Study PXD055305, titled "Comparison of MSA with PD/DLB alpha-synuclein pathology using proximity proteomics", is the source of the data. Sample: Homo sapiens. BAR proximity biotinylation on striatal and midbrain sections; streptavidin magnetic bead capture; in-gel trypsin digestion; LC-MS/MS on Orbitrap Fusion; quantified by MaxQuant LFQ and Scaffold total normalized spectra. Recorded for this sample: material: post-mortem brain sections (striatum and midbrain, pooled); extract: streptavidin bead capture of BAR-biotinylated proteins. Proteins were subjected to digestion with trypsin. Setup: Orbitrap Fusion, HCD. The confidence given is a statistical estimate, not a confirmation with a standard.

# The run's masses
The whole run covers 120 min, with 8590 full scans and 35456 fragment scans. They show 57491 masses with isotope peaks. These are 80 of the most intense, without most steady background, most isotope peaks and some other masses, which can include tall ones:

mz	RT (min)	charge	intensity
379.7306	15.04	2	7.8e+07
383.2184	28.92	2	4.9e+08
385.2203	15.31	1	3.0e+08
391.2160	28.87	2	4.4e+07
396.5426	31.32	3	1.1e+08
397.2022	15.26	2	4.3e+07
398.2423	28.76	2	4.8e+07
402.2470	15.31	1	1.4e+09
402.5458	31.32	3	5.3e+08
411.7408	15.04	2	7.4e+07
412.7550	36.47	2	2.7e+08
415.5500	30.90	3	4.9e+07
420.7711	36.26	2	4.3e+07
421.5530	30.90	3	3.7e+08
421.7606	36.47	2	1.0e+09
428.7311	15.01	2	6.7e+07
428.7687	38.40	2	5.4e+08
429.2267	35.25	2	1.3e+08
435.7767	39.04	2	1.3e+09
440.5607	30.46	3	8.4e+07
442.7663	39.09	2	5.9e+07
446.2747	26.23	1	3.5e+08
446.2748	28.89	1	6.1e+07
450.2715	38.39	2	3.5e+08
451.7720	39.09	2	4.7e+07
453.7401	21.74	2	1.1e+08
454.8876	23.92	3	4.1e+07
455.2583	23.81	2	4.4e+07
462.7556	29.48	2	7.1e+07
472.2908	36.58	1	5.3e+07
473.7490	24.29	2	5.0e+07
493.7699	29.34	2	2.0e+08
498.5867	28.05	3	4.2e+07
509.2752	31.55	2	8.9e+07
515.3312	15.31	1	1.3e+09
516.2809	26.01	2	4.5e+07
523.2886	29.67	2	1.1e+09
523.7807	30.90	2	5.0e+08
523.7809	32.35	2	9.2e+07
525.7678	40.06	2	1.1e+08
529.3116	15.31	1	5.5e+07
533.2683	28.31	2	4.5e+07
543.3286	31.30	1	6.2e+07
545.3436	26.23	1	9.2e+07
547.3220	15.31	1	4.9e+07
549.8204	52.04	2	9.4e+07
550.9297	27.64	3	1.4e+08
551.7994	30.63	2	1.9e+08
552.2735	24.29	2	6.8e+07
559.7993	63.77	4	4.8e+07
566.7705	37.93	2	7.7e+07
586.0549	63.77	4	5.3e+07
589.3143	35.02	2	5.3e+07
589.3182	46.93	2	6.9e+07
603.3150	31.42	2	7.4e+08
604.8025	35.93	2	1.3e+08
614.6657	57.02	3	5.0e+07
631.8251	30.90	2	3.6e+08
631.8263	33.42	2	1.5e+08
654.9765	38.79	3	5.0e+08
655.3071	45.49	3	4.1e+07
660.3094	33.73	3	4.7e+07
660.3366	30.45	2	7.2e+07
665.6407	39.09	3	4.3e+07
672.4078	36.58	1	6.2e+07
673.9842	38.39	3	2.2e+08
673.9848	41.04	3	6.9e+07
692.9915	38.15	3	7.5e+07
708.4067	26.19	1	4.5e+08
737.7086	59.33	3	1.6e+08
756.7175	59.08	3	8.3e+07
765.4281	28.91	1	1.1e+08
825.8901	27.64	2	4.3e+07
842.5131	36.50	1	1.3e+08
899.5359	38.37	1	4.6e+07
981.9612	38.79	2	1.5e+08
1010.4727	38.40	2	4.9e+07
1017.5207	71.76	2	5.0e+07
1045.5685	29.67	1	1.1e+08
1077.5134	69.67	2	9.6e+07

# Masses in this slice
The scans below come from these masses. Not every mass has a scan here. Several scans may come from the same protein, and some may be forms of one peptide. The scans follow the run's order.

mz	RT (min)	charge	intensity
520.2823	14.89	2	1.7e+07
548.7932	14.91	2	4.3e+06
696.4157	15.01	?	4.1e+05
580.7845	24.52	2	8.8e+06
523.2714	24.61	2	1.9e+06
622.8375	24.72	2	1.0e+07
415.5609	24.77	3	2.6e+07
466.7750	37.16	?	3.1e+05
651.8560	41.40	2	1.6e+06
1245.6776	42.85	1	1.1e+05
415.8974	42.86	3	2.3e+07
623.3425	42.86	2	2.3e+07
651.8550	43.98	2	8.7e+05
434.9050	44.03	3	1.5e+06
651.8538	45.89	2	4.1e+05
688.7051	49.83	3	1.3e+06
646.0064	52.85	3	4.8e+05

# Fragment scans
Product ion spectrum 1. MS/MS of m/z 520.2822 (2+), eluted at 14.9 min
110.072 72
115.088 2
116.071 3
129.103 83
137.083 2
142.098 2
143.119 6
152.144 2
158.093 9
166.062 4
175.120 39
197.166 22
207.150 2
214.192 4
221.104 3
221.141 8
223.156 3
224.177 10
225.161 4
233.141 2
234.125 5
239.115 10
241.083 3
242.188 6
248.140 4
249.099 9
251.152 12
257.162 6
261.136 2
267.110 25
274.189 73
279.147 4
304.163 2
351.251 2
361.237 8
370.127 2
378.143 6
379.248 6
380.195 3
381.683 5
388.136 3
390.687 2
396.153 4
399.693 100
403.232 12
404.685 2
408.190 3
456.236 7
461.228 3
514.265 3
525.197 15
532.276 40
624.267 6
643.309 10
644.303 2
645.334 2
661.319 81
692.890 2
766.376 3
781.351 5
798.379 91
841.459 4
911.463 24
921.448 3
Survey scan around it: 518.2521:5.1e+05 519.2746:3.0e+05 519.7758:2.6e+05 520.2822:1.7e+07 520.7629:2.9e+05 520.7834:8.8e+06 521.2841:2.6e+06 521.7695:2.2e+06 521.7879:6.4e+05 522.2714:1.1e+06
Assignments:
175.12 → y(1)
274.19 → y(2)
403.23 → y(3)
532.28 → y(4)
661.32 → y(5)
798.38 → y(6)
399.69 → y(6)²⁺
911.46 → y(7)
456.24 → y(7)²⁺
242.19 → b(2)
379.25 → b(3)
766.38 → b(6)
158.09 → y(1)-NH3
257.16 → y(2)-NH3
514.27 → y(4)-H2O
643.31 → y(5)-H2O
781.35 → y(6)-NH3
390.69 → y(6)-H2O²⁺
224.18 → b(2)-H2O
225.16 → b(2)-NH3
361.24 → b(3)-H2O
214.19 → a(2)
351.25 → a(3)
223.16 → internal IH-CO
239.12 → internal HE-CO
249.10 → internal HE-H2O
251.15 → internal IH
267.11 → internal HE
370.13 → internal EEE-H2O
378.14 → internal HEE-H2O
380.20 → internal IHE
388.14 → internal EEE
396.15 → internal HEE
525.20 → internal HEEE
110.07 → immonium H
Putative peptide: KIHEEEVR
How sure: 0.99
Protein: Glial fibrillary acidic protein (GFAP, P14136)

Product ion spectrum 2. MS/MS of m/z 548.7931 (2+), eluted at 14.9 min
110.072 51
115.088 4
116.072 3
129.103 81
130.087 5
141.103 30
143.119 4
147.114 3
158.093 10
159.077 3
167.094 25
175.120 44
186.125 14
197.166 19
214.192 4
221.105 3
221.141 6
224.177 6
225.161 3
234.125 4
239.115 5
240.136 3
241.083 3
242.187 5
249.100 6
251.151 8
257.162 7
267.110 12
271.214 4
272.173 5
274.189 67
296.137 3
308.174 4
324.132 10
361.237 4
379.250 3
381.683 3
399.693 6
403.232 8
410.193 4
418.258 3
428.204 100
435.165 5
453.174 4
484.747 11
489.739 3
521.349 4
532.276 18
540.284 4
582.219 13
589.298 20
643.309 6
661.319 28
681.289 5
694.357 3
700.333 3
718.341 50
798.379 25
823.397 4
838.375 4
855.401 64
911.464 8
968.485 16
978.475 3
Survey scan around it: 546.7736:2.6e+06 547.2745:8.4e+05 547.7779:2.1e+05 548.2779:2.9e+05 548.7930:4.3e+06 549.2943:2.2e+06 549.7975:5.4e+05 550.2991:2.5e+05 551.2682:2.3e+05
Assignments:
175.12 → y(1)
274.19 → y(2)
403.23 → y(3)
589.30 → y(4)
718.34 → y(5)
855.40 → y(6)
428.20 → y(6)²⁺
968.49 → y(7)
484.75 → y(7)²⁺
242.19 → b(2)
379.25 → b(3)
694.36 → b(5)
823.40 → b(6)
158.09 → y(1)-NH3
257.16 → y(2)-NH3
700.33 → y(5)-H2O
838.38 → y(6)-NH3
224.18 → b(2)-H2O
225.16 → b(2)-NH3
361.24 → b(3)-H2O
214.19 → a(2)
540.28 → p-NH3²⁺
239.12 → internal HE-CO
249.10 → internal HE-H2O
251.15 → internal IH
267.11 → internal HE
435.17 → internal HEE[+57.0215]-H2O
453.17 → internal HEE[+57.0215]
582.22 → internal HEE[+57.0215]E
110.07 → immonium H
Putative peptide: KIHEE[+57.0215]EVR
How sure: 0.35
Next best: KIHE[+57.0215]EEVR (0.35)
Protein: Glial fibrillary acidic protein (GFAP, P14136), if the peptide is right

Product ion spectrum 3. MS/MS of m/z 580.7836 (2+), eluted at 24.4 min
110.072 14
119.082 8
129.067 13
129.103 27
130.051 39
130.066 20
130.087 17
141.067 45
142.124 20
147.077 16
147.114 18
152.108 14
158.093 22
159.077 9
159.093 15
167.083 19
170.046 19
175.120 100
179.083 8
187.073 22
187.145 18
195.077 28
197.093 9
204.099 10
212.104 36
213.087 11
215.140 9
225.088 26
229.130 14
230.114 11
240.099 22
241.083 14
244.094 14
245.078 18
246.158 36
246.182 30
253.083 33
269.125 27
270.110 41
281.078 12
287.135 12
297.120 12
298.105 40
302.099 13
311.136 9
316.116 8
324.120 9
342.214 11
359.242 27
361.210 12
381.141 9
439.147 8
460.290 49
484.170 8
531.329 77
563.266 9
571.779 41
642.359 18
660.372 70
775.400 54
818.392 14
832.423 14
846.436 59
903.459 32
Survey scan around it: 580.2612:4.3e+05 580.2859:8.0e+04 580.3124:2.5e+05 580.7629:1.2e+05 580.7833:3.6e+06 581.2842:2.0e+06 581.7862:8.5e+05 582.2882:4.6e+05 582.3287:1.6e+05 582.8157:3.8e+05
Assignments:
175.12 → y(1)
246.16 → y(2)
359.24 → y(3)
460.29 → y(4)
531.33 → y(5)
660.37 → y(6)
775.40 → y(7)
846.44 → y(8)
158.09 → y(1)-NH3
229.13 → y(2)-NH3
342.21 → y(3)-NH3
642.36 → y(6)-H2O
297.12 → b(2)-H2O
298.11 → b(2)-NH3
484.17 → b(4)-NH3
287.14 → a(2)
571.78 → p-H2O²⁺
159.08 → internal AD-CO
187.07 → internal AD
187.15 → internal TL-CO
215.14 → internal TL
245.08 → internal DE
316.12 → internal ADE
Putative peptide: QE[+57.0215]ADEATLAR
How sure: 0.40
Next best: QEAD[+57.0215]EATLAR (0.30)
Protein: Glial fibrillary acidic protein (GFAP, P14136), if the peptide is right

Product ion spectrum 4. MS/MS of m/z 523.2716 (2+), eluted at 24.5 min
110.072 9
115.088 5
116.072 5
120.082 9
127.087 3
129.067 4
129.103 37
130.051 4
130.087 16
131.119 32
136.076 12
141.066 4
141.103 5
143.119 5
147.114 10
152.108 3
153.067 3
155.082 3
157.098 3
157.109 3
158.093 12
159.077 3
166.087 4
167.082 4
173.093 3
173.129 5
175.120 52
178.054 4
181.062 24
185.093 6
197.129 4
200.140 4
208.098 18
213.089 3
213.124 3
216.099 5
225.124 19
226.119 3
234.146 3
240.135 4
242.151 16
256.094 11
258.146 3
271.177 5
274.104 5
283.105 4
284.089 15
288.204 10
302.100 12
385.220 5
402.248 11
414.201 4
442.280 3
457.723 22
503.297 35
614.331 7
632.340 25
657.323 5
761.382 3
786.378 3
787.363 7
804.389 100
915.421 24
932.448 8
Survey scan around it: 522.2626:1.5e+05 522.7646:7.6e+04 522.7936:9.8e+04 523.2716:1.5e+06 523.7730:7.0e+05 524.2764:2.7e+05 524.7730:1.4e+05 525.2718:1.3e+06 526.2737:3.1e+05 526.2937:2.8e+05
Assignments:
175.12 → y(1)
288.20 → y(2)
402.25 → y(3)
503.30 → y(4)
632.34 → y(5)
804.39 → y(6)
932.45 → y(7)
242.15 → b(2)
414.20 → b(3)
157.11 → y(1)-H2O
158.09 → y(1)-NH3
271.18 → y(2)-NH3
385.22 → y(3)-NH3
614.33 → y(5)-H2O
786.38 → y(6)-H2O
787.36 → y(6)-NH3
915.42 → y(7)-NH3
457.72 → y(7)-H2O²⁺
225.12 → b(2)-NH3
216.10 → internal TN
274.10 → internal D[+57.0215]E-CO
284.09 → internal D[+57.0215]E-H2O
302.10 → internal D[+57.0215]E
Putative peptide: LQD[+57.0215]ETNLR
How sure: 0.90
Protein: Glial fibrillary acidic protein (GFAP, P14136)

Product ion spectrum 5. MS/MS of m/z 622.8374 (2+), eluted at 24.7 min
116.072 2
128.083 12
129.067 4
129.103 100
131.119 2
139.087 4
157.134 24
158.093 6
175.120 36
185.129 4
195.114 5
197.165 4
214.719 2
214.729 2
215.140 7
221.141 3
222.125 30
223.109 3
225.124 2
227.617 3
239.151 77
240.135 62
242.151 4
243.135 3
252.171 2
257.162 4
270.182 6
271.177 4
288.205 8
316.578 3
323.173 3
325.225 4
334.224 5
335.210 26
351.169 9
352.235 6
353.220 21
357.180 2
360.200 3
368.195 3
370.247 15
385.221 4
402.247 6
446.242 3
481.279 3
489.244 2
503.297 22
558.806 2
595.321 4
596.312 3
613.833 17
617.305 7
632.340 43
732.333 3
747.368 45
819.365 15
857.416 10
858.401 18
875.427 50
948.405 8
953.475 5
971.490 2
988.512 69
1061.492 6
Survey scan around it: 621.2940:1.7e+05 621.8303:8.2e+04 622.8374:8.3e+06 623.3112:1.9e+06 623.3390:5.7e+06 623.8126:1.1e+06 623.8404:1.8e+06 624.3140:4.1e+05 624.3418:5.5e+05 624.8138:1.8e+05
Compared with scan 4, this peptide measures about 199.13 Da heavier. Recurring here: that scan's y(1), y(2), y(3), y(4) and y(5).
Assignments:
175.12 → y(1)
288.21 → y(2)
402.25 → y(3)
503.30 → y(4)
632.34 → y(5)
747.37 → y(6)
875.43 → y(7)
988.51 → y(8)
558.81 → y(9)²⁺
257.16 → b(2)
370.25 → b(3)
158.09 → y(1)-NH3
271.18 → y(2)-NH3
385.22 → y(3)-NH3
857.42 → y(7)-H2O
858.40 → y(7)-NH3
971.49 → y(8)-NH3
239.15 → b(2)-H2O
240.14 → b(2)-NH3
352.24 → b(3)-H2O
353.22 → b(3)-NH3
481.28 → b(4)-NH3
595.32 → b(5)-H2O
596.31 → b(5)-NH3
613.83 → p-H2O²⁺
242.15 → internal LQ
357.18 → internal LQD
Putative peptide: QKLQDETNLR
How sure: 0.99
Protein: Glial fibrillary acidic protein (GFAP, P14136)

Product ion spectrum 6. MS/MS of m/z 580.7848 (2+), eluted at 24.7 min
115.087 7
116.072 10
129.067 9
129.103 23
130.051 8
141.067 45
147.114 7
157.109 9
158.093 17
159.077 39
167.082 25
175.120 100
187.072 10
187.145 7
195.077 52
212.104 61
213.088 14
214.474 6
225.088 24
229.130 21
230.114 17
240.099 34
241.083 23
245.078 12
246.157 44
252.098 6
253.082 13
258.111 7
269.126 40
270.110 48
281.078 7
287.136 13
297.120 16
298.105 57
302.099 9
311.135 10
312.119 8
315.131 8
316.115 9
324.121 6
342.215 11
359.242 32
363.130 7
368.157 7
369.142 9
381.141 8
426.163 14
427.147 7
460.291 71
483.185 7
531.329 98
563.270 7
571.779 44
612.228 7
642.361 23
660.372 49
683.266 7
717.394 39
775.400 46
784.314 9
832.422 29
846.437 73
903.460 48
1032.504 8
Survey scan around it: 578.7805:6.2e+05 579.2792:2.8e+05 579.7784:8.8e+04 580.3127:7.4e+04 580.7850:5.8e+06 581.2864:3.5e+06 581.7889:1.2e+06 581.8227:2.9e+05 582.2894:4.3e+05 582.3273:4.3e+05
Assignments:
175.12 → y(1)
246.16 → y(2)
359.24 → y(3)
460.29 → y(4)
531.33 → y(5)
660.37 → y(6)
775.40 → y(7)
846.44 → y(8)
1032.50 → y(9)
315.13 → b(2)
157.11 → y(1)-H2O
158.09 → y(1)-NH3
229.13 → y(2)-NH3
342.22 → y(3)-NH3
642.36 → y(6)-H2O
297.12 → b(2)-H2O
298.11 → b(2)-NH3
368.16 → b(3)-H2O
369.14 → b(3)-NH3
483.19 → b(4)-H2O
612.23 → b(5)-H2O
683.27 → b(6)-H2O
784.31 → b(7)-H2O
287.14 → a(2)
571.78 → p-H2O²⁺
159.08 → internal AD-CO
187.07 → internal AD
230.11 → internal E[+57.0215]A-CO
240.10 → internal E[+57.0215]A-H2O
245.08 → internal DE
258.11 → internal E[+57.0215]A
316.12 → internal ADE
Putative peptide: QE[+57.0215]ADEATLAR
How sure: 0.40
Next best: QEAD[+57.0215]EATLAR (0.20); QEADE[+57.0215]ATLAR (0.10)
Protein: Glial fibrillary acidic protein (GFAP, P14136), if the peptide is right

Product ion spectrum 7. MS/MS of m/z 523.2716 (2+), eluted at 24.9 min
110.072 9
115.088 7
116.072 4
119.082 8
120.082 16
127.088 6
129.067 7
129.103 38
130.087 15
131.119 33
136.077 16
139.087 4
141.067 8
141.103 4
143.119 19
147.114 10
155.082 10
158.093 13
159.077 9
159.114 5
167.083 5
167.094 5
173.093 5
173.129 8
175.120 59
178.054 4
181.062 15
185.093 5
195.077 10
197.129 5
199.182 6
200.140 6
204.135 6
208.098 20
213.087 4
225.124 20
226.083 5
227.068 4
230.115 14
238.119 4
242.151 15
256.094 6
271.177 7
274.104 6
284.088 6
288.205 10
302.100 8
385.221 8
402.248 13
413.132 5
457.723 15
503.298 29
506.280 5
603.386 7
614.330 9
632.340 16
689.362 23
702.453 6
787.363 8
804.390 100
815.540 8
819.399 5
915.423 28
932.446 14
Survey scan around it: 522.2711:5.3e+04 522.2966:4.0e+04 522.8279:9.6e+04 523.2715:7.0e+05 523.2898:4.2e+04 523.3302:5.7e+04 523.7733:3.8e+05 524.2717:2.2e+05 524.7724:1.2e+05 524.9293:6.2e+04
The same precursor as scan 4 and at about the same time. Shared peaks include that scan's b(2), y(1), y(2), y(3), y(4), y(5), y(6) and y(7).
Assignments:
175.12 → y(1)
288.21 → y(2)
402.25 → y(3)
503.30 → y(4)
632.34 → y(5)
804.39 → y(6)
932.45 → y(7)
242.15 → b(2)
158.09 → y(1)-NH3
271.18 → y(2)-NH3
385.22 → y(3)-NH3
614.33 → y(5)-H2O
787.36 → y(6)-NH3
915.42 → y(7)-NH3
457.72 → y(7)-H2O²⁺
225.12 → b(2)-NH3
274.10 → internal D[+57.0215]E-CO
284.09 → internal D[+57.0215]E-H2O
302.10 → internal D[+57.0215]E
Putative peptide: LQD[+57.0215]ETNLR
How sure: 0.70
Next best: LQDE[+57.0215]TNLR (0.05)
Protein: Glial fibrillary acidic protein (GFAP, P14136), if the peptide is right

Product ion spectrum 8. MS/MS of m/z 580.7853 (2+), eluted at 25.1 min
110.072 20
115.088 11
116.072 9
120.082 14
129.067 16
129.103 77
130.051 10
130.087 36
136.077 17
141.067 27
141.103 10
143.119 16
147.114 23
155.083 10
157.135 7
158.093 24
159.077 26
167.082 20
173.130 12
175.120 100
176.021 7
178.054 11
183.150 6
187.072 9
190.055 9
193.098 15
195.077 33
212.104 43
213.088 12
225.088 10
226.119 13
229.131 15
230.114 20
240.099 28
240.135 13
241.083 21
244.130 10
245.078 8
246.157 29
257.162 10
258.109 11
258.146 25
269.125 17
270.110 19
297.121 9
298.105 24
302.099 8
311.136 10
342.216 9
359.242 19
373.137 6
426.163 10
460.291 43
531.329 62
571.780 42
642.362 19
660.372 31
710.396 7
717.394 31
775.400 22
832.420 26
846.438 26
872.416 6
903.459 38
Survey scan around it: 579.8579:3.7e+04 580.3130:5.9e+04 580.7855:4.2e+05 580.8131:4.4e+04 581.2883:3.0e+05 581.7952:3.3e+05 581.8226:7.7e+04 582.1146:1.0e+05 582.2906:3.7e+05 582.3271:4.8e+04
Assignments:
175.12 → y(1)
246.16 → y(2)
359.24 → y(3)
460.29 → y(4)
531.33 → y(5)
660.37 → y(6)
832.42 → y(7)
903.46 → y(8)
258.11 → b(2)
158.09 → y(1)-NH3
229.13 → y(2)-NH3
342.22 → y(3)-NH3
257.16 → y(5)-H2O²⁺
642.36 → y(6)-H2O
240.10 → b(2)-H2O
241.08 → b(2)-NH3
311.14 → b(3)-H2O
230.11 → a(2)
571.78 → p-H2O²⁺
302.10 → internal D[+57.0215]E
373.14 → internal EAD[+57.0215]
Putative peptide: QEAD[+57.0215]EATLAR
How sure: 0.40
Next best: QEADE[+57.0215]ATLAR (0.35)
Protein: Glial fibrillary acidic protein (GFAP, P14136), if the peptide is right

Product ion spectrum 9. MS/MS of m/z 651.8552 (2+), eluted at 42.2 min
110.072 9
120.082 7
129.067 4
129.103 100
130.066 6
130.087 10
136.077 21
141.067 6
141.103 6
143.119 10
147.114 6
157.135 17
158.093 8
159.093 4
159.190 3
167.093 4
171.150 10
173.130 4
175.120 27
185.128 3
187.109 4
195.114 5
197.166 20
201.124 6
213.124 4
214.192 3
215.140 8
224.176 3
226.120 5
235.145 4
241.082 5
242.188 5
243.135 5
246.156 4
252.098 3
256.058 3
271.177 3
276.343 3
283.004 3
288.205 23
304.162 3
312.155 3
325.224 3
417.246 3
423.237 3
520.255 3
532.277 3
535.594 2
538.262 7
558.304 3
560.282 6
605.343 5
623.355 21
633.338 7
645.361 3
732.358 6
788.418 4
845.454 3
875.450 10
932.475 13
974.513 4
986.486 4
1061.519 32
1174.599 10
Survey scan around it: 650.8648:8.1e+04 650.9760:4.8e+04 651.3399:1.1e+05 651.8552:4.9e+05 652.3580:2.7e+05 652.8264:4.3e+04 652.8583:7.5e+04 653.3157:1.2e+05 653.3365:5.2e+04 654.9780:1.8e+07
Assignments:
175.12 → y(1)
288.21 → y(2)
417.25 → y(3)
732.36 → y(5)
932.48 → y(7)
1061.52 → y(8)
1174.60 → y(9)
242.19 → b(2)
158.09 → y(1)-NH3
271.18 → y(2)-NH3
224.18 → b(2)-H2O
214.19 → a(2)
Putative peptide: KIESLEE[+57.0215]EIR
How sure: 0.35
Next best: KIESLE[+57.0215]EEIR (0.35)
Protein: Glial fibrillary acidic protein (GFAP, P14136), if the peptide is right

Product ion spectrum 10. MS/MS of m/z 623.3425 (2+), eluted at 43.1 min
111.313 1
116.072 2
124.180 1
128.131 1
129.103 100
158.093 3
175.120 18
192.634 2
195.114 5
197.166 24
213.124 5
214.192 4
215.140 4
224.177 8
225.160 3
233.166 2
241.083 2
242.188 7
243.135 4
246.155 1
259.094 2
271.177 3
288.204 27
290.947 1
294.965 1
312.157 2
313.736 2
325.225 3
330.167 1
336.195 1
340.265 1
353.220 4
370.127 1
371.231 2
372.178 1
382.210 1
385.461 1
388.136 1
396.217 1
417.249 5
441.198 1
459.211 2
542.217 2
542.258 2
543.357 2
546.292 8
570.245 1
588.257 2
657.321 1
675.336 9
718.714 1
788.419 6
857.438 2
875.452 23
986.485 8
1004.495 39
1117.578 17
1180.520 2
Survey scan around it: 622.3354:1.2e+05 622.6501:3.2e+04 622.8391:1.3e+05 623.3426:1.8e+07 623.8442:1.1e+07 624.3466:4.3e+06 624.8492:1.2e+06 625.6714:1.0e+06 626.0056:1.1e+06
Assignments:
175.12 → y(1)
288.20 → y(2)
417.25 → y(3)
546.29 → y(4)
675.34 → y(5)
788.42 → y(6)
875.45 → y(7)
1004.50 → y(8)
1117.58 → y(9)
242.19 → b(2)
371.23 → b(3)
158.09 → y(1)-NH3
271.18 → y(2)-NH3
657.32 → y(5)-H2O
857.44 → y(7)-H2O
986.49 → y(8)-H2O
224.18 → b(2)-H2O
225.16 → b(2)-NH3
353.22 → b(3)-H2O
214.19 → a(2)
215.14 → internal IE-CO
241.08 → internal EE-H2O
243.14 → internal IE
259.09 → internal EE
312.16 → internal IES-H2O
330.17 → internal IES
370.13 → internal EEE-H2O
372.18 → internal LEE
388.14 → internal EEE
459.21 → internal ESLE
Putative peptide: KIESLEEEIR
How sure: 0.99
Protein: Glial fibrillary acidic protein (GFAP, P14136)

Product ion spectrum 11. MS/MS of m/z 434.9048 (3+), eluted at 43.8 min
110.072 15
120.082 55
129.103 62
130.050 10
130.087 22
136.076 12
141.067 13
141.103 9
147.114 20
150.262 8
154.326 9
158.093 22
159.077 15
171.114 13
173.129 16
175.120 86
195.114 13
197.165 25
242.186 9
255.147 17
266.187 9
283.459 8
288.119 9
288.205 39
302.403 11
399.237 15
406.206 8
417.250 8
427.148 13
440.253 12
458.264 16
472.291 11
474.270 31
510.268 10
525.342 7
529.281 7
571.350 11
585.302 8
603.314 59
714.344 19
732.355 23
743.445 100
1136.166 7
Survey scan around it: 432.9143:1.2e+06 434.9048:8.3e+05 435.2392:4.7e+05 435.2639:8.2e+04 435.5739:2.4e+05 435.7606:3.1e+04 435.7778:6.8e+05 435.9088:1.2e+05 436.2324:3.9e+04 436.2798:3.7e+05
Against scan 10, the neutral mass is about 57.02 Da heavier. The peaks in common include that scan's b(2), y(1), y(2) and y(3). Moved by the same mass: scan 10's y(4) to 603.31, y(5) to 732.36.
Assignments:
175.12 → y(1)
288.21 → y(2)
417.25 → y(3)
603.31 → y(4)
732.36 → y(5)
242.19 → b(2)
458.26 → b(4)
571.35 → b(5)
158.09 → y(1)-NH3
399.24 → y(3)-H2O
585.30 → y(4)-H2O
714.34 → y(5)-H2O
440.25 → b(4)-H2O
Putative peptide: KIESLEE[+57.0215]EIR
How sure: 0.55
Next best: KIESLEEE[+57.0215]IR (0.20)
Protein: Glial fibrillary acidic protein (GFAP, P14136), if the peptide is right

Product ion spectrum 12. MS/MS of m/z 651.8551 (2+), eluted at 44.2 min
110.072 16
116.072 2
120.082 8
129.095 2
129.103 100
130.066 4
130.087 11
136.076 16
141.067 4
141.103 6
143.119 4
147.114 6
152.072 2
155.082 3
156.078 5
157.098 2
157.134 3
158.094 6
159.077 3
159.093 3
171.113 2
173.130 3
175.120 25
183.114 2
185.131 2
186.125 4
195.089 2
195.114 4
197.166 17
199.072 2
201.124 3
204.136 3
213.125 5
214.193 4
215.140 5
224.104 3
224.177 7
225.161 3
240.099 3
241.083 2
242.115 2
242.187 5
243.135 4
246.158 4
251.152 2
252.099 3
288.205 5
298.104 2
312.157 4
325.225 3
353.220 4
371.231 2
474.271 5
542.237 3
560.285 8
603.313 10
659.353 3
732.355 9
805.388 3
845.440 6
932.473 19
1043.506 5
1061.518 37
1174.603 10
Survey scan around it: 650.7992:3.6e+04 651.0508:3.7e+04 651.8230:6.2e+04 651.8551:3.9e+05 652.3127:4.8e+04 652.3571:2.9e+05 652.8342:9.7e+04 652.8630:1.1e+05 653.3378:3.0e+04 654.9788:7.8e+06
Against scan 10, the neutral mass is about 57.03 Da heavier. Shared peaks include scan 10's b(2), b(3), y(1) and y(2). Moved by the same mass: that scan's y(3) to 474.27, y(4) to 603.31, y(5) to 732.36, y(6) to 845.44, y(7) to 932.47.
Assignments:
175.12 → y(1)
288.21 → y(2)
474.27 → y(3)
603.31 → y(4)
732.36 → y(5)
845.44 → y(6)
932.47 → y(7)
1061.52 → y(8)
1174.60 → y(9)
242.19 → b(2)
371.23 → b(3)
158.09 → y(1)-NH3
1043.51 → y(8)-H2O
224.18 → b(2)-H2O
225.16 → b(2)-NH3
353.22 → b(3)-H2O
214.19 → a(2)
Putative peptide: KIESLEEE[+57.0215]IR
How sure: 0.70
Protein: Glial fibrillary acidic protein (GFAP, P14136), if the peptide is right

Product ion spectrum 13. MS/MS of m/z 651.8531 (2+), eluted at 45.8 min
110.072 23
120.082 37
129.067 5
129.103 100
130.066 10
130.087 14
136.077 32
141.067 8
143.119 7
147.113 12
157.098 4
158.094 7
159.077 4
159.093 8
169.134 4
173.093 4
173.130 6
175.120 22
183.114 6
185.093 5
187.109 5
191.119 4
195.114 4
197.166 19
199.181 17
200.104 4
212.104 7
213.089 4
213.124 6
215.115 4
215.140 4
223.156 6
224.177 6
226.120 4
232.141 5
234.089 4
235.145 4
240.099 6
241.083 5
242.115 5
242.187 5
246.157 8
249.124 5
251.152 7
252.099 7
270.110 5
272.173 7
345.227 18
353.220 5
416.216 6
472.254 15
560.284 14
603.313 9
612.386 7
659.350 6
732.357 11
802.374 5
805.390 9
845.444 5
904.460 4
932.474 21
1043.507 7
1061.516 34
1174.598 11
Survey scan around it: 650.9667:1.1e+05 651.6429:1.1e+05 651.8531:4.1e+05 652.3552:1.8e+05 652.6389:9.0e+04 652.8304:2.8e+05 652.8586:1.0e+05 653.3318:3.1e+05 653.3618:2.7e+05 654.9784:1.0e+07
Assignments:
175.12 → y(1)
603.31 → y(4)
732.36 → y(5)
845.44 → y(6)
932.47 → y(7)
1061.52 → y(8)
1174.60 → y(9)
242.19 → b(2)
158.09 → y(1)-NH3
1043.51 → y(8)-H2O
224.18 → b(2)-H2O
353.22 → b(3)-H2O
Putative peptide: KIESLEE[+57.0215]EIR
How sure: 0.20
Next best: KIESLEEE[+57.0215]IR (0.20)
Protein: Glial fibrillary acidic protein (GFAP, P14136), if the peptide is right

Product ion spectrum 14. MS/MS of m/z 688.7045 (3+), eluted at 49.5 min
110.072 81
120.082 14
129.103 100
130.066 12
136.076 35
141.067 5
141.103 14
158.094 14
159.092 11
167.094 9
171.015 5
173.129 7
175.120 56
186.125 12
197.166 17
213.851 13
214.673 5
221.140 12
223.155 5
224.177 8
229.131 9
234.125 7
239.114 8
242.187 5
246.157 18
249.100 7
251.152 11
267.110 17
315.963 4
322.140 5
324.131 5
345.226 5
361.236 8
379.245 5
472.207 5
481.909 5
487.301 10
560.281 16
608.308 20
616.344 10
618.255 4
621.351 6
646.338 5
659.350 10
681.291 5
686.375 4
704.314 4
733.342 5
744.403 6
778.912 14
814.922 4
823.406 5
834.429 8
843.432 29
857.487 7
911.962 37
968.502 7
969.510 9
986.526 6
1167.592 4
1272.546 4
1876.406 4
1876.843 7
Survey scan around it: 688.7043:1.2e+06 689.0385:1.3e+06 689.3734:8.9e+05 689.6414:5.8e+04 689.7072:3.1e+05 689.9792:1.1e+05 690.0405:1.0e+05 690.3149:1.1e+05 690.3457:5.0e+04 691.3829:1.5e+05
Assignments:
175.12 → y(1)
246.16 → y(2)
487.30 → y(4)
616.34 → y(5)
744.40 → y(6)
857.49 → y(7)
986.53 → y(8)
621.35 → y(10)²⁺
778.91 → y(12)²⁺
843.43 → y(13)²⁺
911.96 → y(14)²⁺
608.31 → y(14)³⁺
968.50 → y(15)²⁺
242.19 → b(2)
379.25 → b(3)
823.41 → b(6)
158.09 → y(1)-NH3
229.13 → y(2)-NH3
969.51 → y(8)-NH3
834.43 → y(13)-H2O²⁺
224.18 → b(2)-H2O
361.24 → b(3)-H2O
223.16 → internal IH-CO
239.11 → internal HE-CO
249.10 → internal HE-H2O
251.15 → internal IH
267.11 → internal HE
110.07 → immonium H
Putative peptide: KIHEE[+57.0215]EVRELQEQLAR
How sure: 0.35
Next best: KIHEEE[+57.0215]VRELQEQLAR (0.35)
Protein: Glial fibrillary acidic protein (GFAP, P14136), if the peptide is right

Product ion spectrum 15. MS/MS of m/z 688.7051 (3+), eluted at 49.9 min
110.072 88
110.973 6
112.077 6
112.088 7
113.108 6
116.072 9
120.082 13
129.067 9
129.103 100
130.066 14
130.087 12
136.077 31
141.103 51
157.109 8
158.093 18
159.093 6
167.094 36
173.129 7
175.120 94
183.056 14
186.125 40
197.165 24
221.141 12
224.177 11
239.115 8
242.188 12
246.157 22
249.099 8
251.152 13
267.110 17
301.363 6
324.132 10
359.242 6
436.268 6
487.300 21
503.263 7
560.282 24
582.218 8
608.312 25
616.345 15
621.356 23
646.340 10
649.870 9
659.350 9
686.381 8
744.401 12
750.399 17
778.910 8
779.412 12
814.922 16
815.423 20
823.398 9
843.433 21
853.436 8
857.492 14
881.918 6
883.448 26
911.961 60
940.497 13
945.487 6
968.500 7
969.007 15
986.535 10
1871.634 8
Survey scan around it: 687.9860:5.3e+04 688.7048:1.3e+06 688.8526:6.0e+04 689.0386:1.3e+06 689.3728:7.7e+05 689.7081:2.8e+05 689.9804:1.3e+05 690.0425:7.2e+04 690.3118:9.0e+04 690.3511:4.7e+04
Compared with scan 1, the neutral mass is about 1024.54 Da heavier. Shared peaks include scan 1's b(2) and y(1). Shifted by that mass, divided by the ion's charge: scan 1's y(6)²⁺ to 911.96 (y(14)²⁺ here), y(7)²⁺ to 968.50 (y(15)²⁺ here).
Assignments:
175.12 → y(1)
246.16 → y(2)
359.24 → y(3)
487.30 → y(4)
616.35 → y(5)
744.40 → y(6)
857.49 → y(7)
986.54 → y(8)
621.36 → y(10)²⁺
750.40 → y(12)²⁺
814.92 → y(13)²⁺
911.96 → y(14)²⁺
608.31 → y(14)³⁺
968.50 → y(15)²⁺
242.19 → b(2)
436.27 → b(3)
823.40 → b(6)
853.44 → b(13)²⁺
945.49 → b(15)²⁺
157.11 → y(1)-H2O
158.09 → y(1)-NH3
224.18 → b(2)-H2O
324.13 → internal H[+57.0215]E
582.22 → internal H[+57.0215]EEE
110.07 → immonium H
112.09 → immonium R-NH3
815.42 → y(13)²⁺ M+1
969.01 → y(15)²⁺ M+1
Putative peptide: KIH[+57.0215]EEEVRELQEQLAR
How sure: 0.65
Protein: Glial fibrillary acidic protein (GFAP, P14136), if the peptide is right

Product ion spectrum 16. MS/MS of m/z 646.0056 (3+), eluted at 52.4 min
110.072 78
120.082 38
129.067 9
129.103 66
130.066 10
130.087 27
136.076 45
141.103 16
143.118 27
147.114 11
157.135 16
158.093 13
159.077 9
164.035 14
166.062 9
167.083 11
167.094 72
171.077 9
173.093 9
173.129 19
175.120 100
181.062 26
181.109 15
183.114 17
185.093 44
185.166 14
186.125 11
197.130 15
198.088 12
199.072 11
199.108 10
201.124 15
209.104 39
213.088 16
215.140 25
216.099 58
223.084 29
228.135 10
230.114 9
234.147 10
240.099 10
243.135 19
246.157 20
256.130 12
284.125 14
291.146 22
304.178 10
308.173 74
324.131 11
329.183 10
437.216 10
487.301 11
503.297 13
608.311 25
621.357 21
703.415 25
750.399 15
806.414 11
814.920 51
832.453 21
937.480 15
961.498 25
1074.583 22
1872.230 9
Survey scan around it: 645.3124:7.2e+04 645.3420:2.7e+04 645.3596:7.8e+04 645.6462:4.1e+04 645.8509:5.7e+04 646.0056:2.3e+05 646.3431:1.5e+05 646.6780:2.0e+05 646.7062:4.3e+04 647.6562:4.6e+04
Assignments:
175.12 → y(1)
246.16 → y(2)
487.30 → y(4)
621.36 → y(10)²⁺
750.40 → y(12)²⁺
814.92 → y(13)²⁺
608.31 → y(14)³⁺
308.17 → b(2)
437.22 → b(3)
158.09 → y(1)-NH3
110.07 → immonium H
Putative peptide: IH[+57.0215]EEEVRELQEQLAR
How sure: 0.35
Protein: Glial fibrillary acidic protein (GFAP, P14136), if the peptide is right

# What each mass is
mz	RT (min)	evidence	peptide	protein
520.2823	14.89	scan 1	KIHEEEVR	GFAP
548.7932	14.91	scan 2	KIHEE[+57.0215]EVR (only a guess)	GFAP, if the peptide is right
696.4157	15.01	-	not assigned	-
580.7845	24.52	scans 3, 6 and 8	QE[+57.0215]ADEATLAR (only a guess)	GFAP, if the peptide is right
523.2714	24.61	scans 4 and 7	LQD[+57.0215]ETNLR	GFAP
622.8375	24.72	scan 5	QKLQDETNLR	GFAP
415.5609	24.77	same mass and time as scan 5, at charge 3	QKLQDETNLR	GFAP
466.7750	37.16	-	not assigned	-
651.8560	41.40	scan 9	KIESLEE[+57.0215]EIR (only a guess)	GFAP, if the peptide is right
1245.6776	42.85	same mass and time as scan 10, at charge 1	KIESLEEEIR	GFAP
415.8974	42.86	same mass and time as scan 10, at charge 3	KIESLEEEIR	GFAP
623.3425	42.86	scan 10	KIESLEEEIR	GFAP
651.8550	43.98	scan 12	KIESLEEE[+57.0215]IR (uncertain)	GFAP, if the peptide is right
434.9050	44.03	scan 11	KIESLEE[+57.0215]EIR (uncertain)	GFAP, if the peptide is right
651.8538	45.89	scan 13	KIESLEE[+57.0215]EIR (only a guess)	GFAP, if the peptide is right
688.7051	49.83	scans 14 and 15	KIH[+57.0215]EEEVRELQEQLAR (uncertain)	GFAP, if the peptide is right
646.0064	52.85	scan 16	IH[+57.0215]EEEVRELQEQLAR (only a guess)	GFAP, if the peptide is right

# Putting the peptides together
- Scans 1, 4, 5 and 10: 4 peptides of Glial fibrillary acidic protein (GFAP, P14136). These scans cover residues 153-162, 189-198 and 202-209 of its 432 residues. Scans 2, 3, 6, 7, 8, 9, 11, 12, 13, 14, 15 and 16 may belong here too.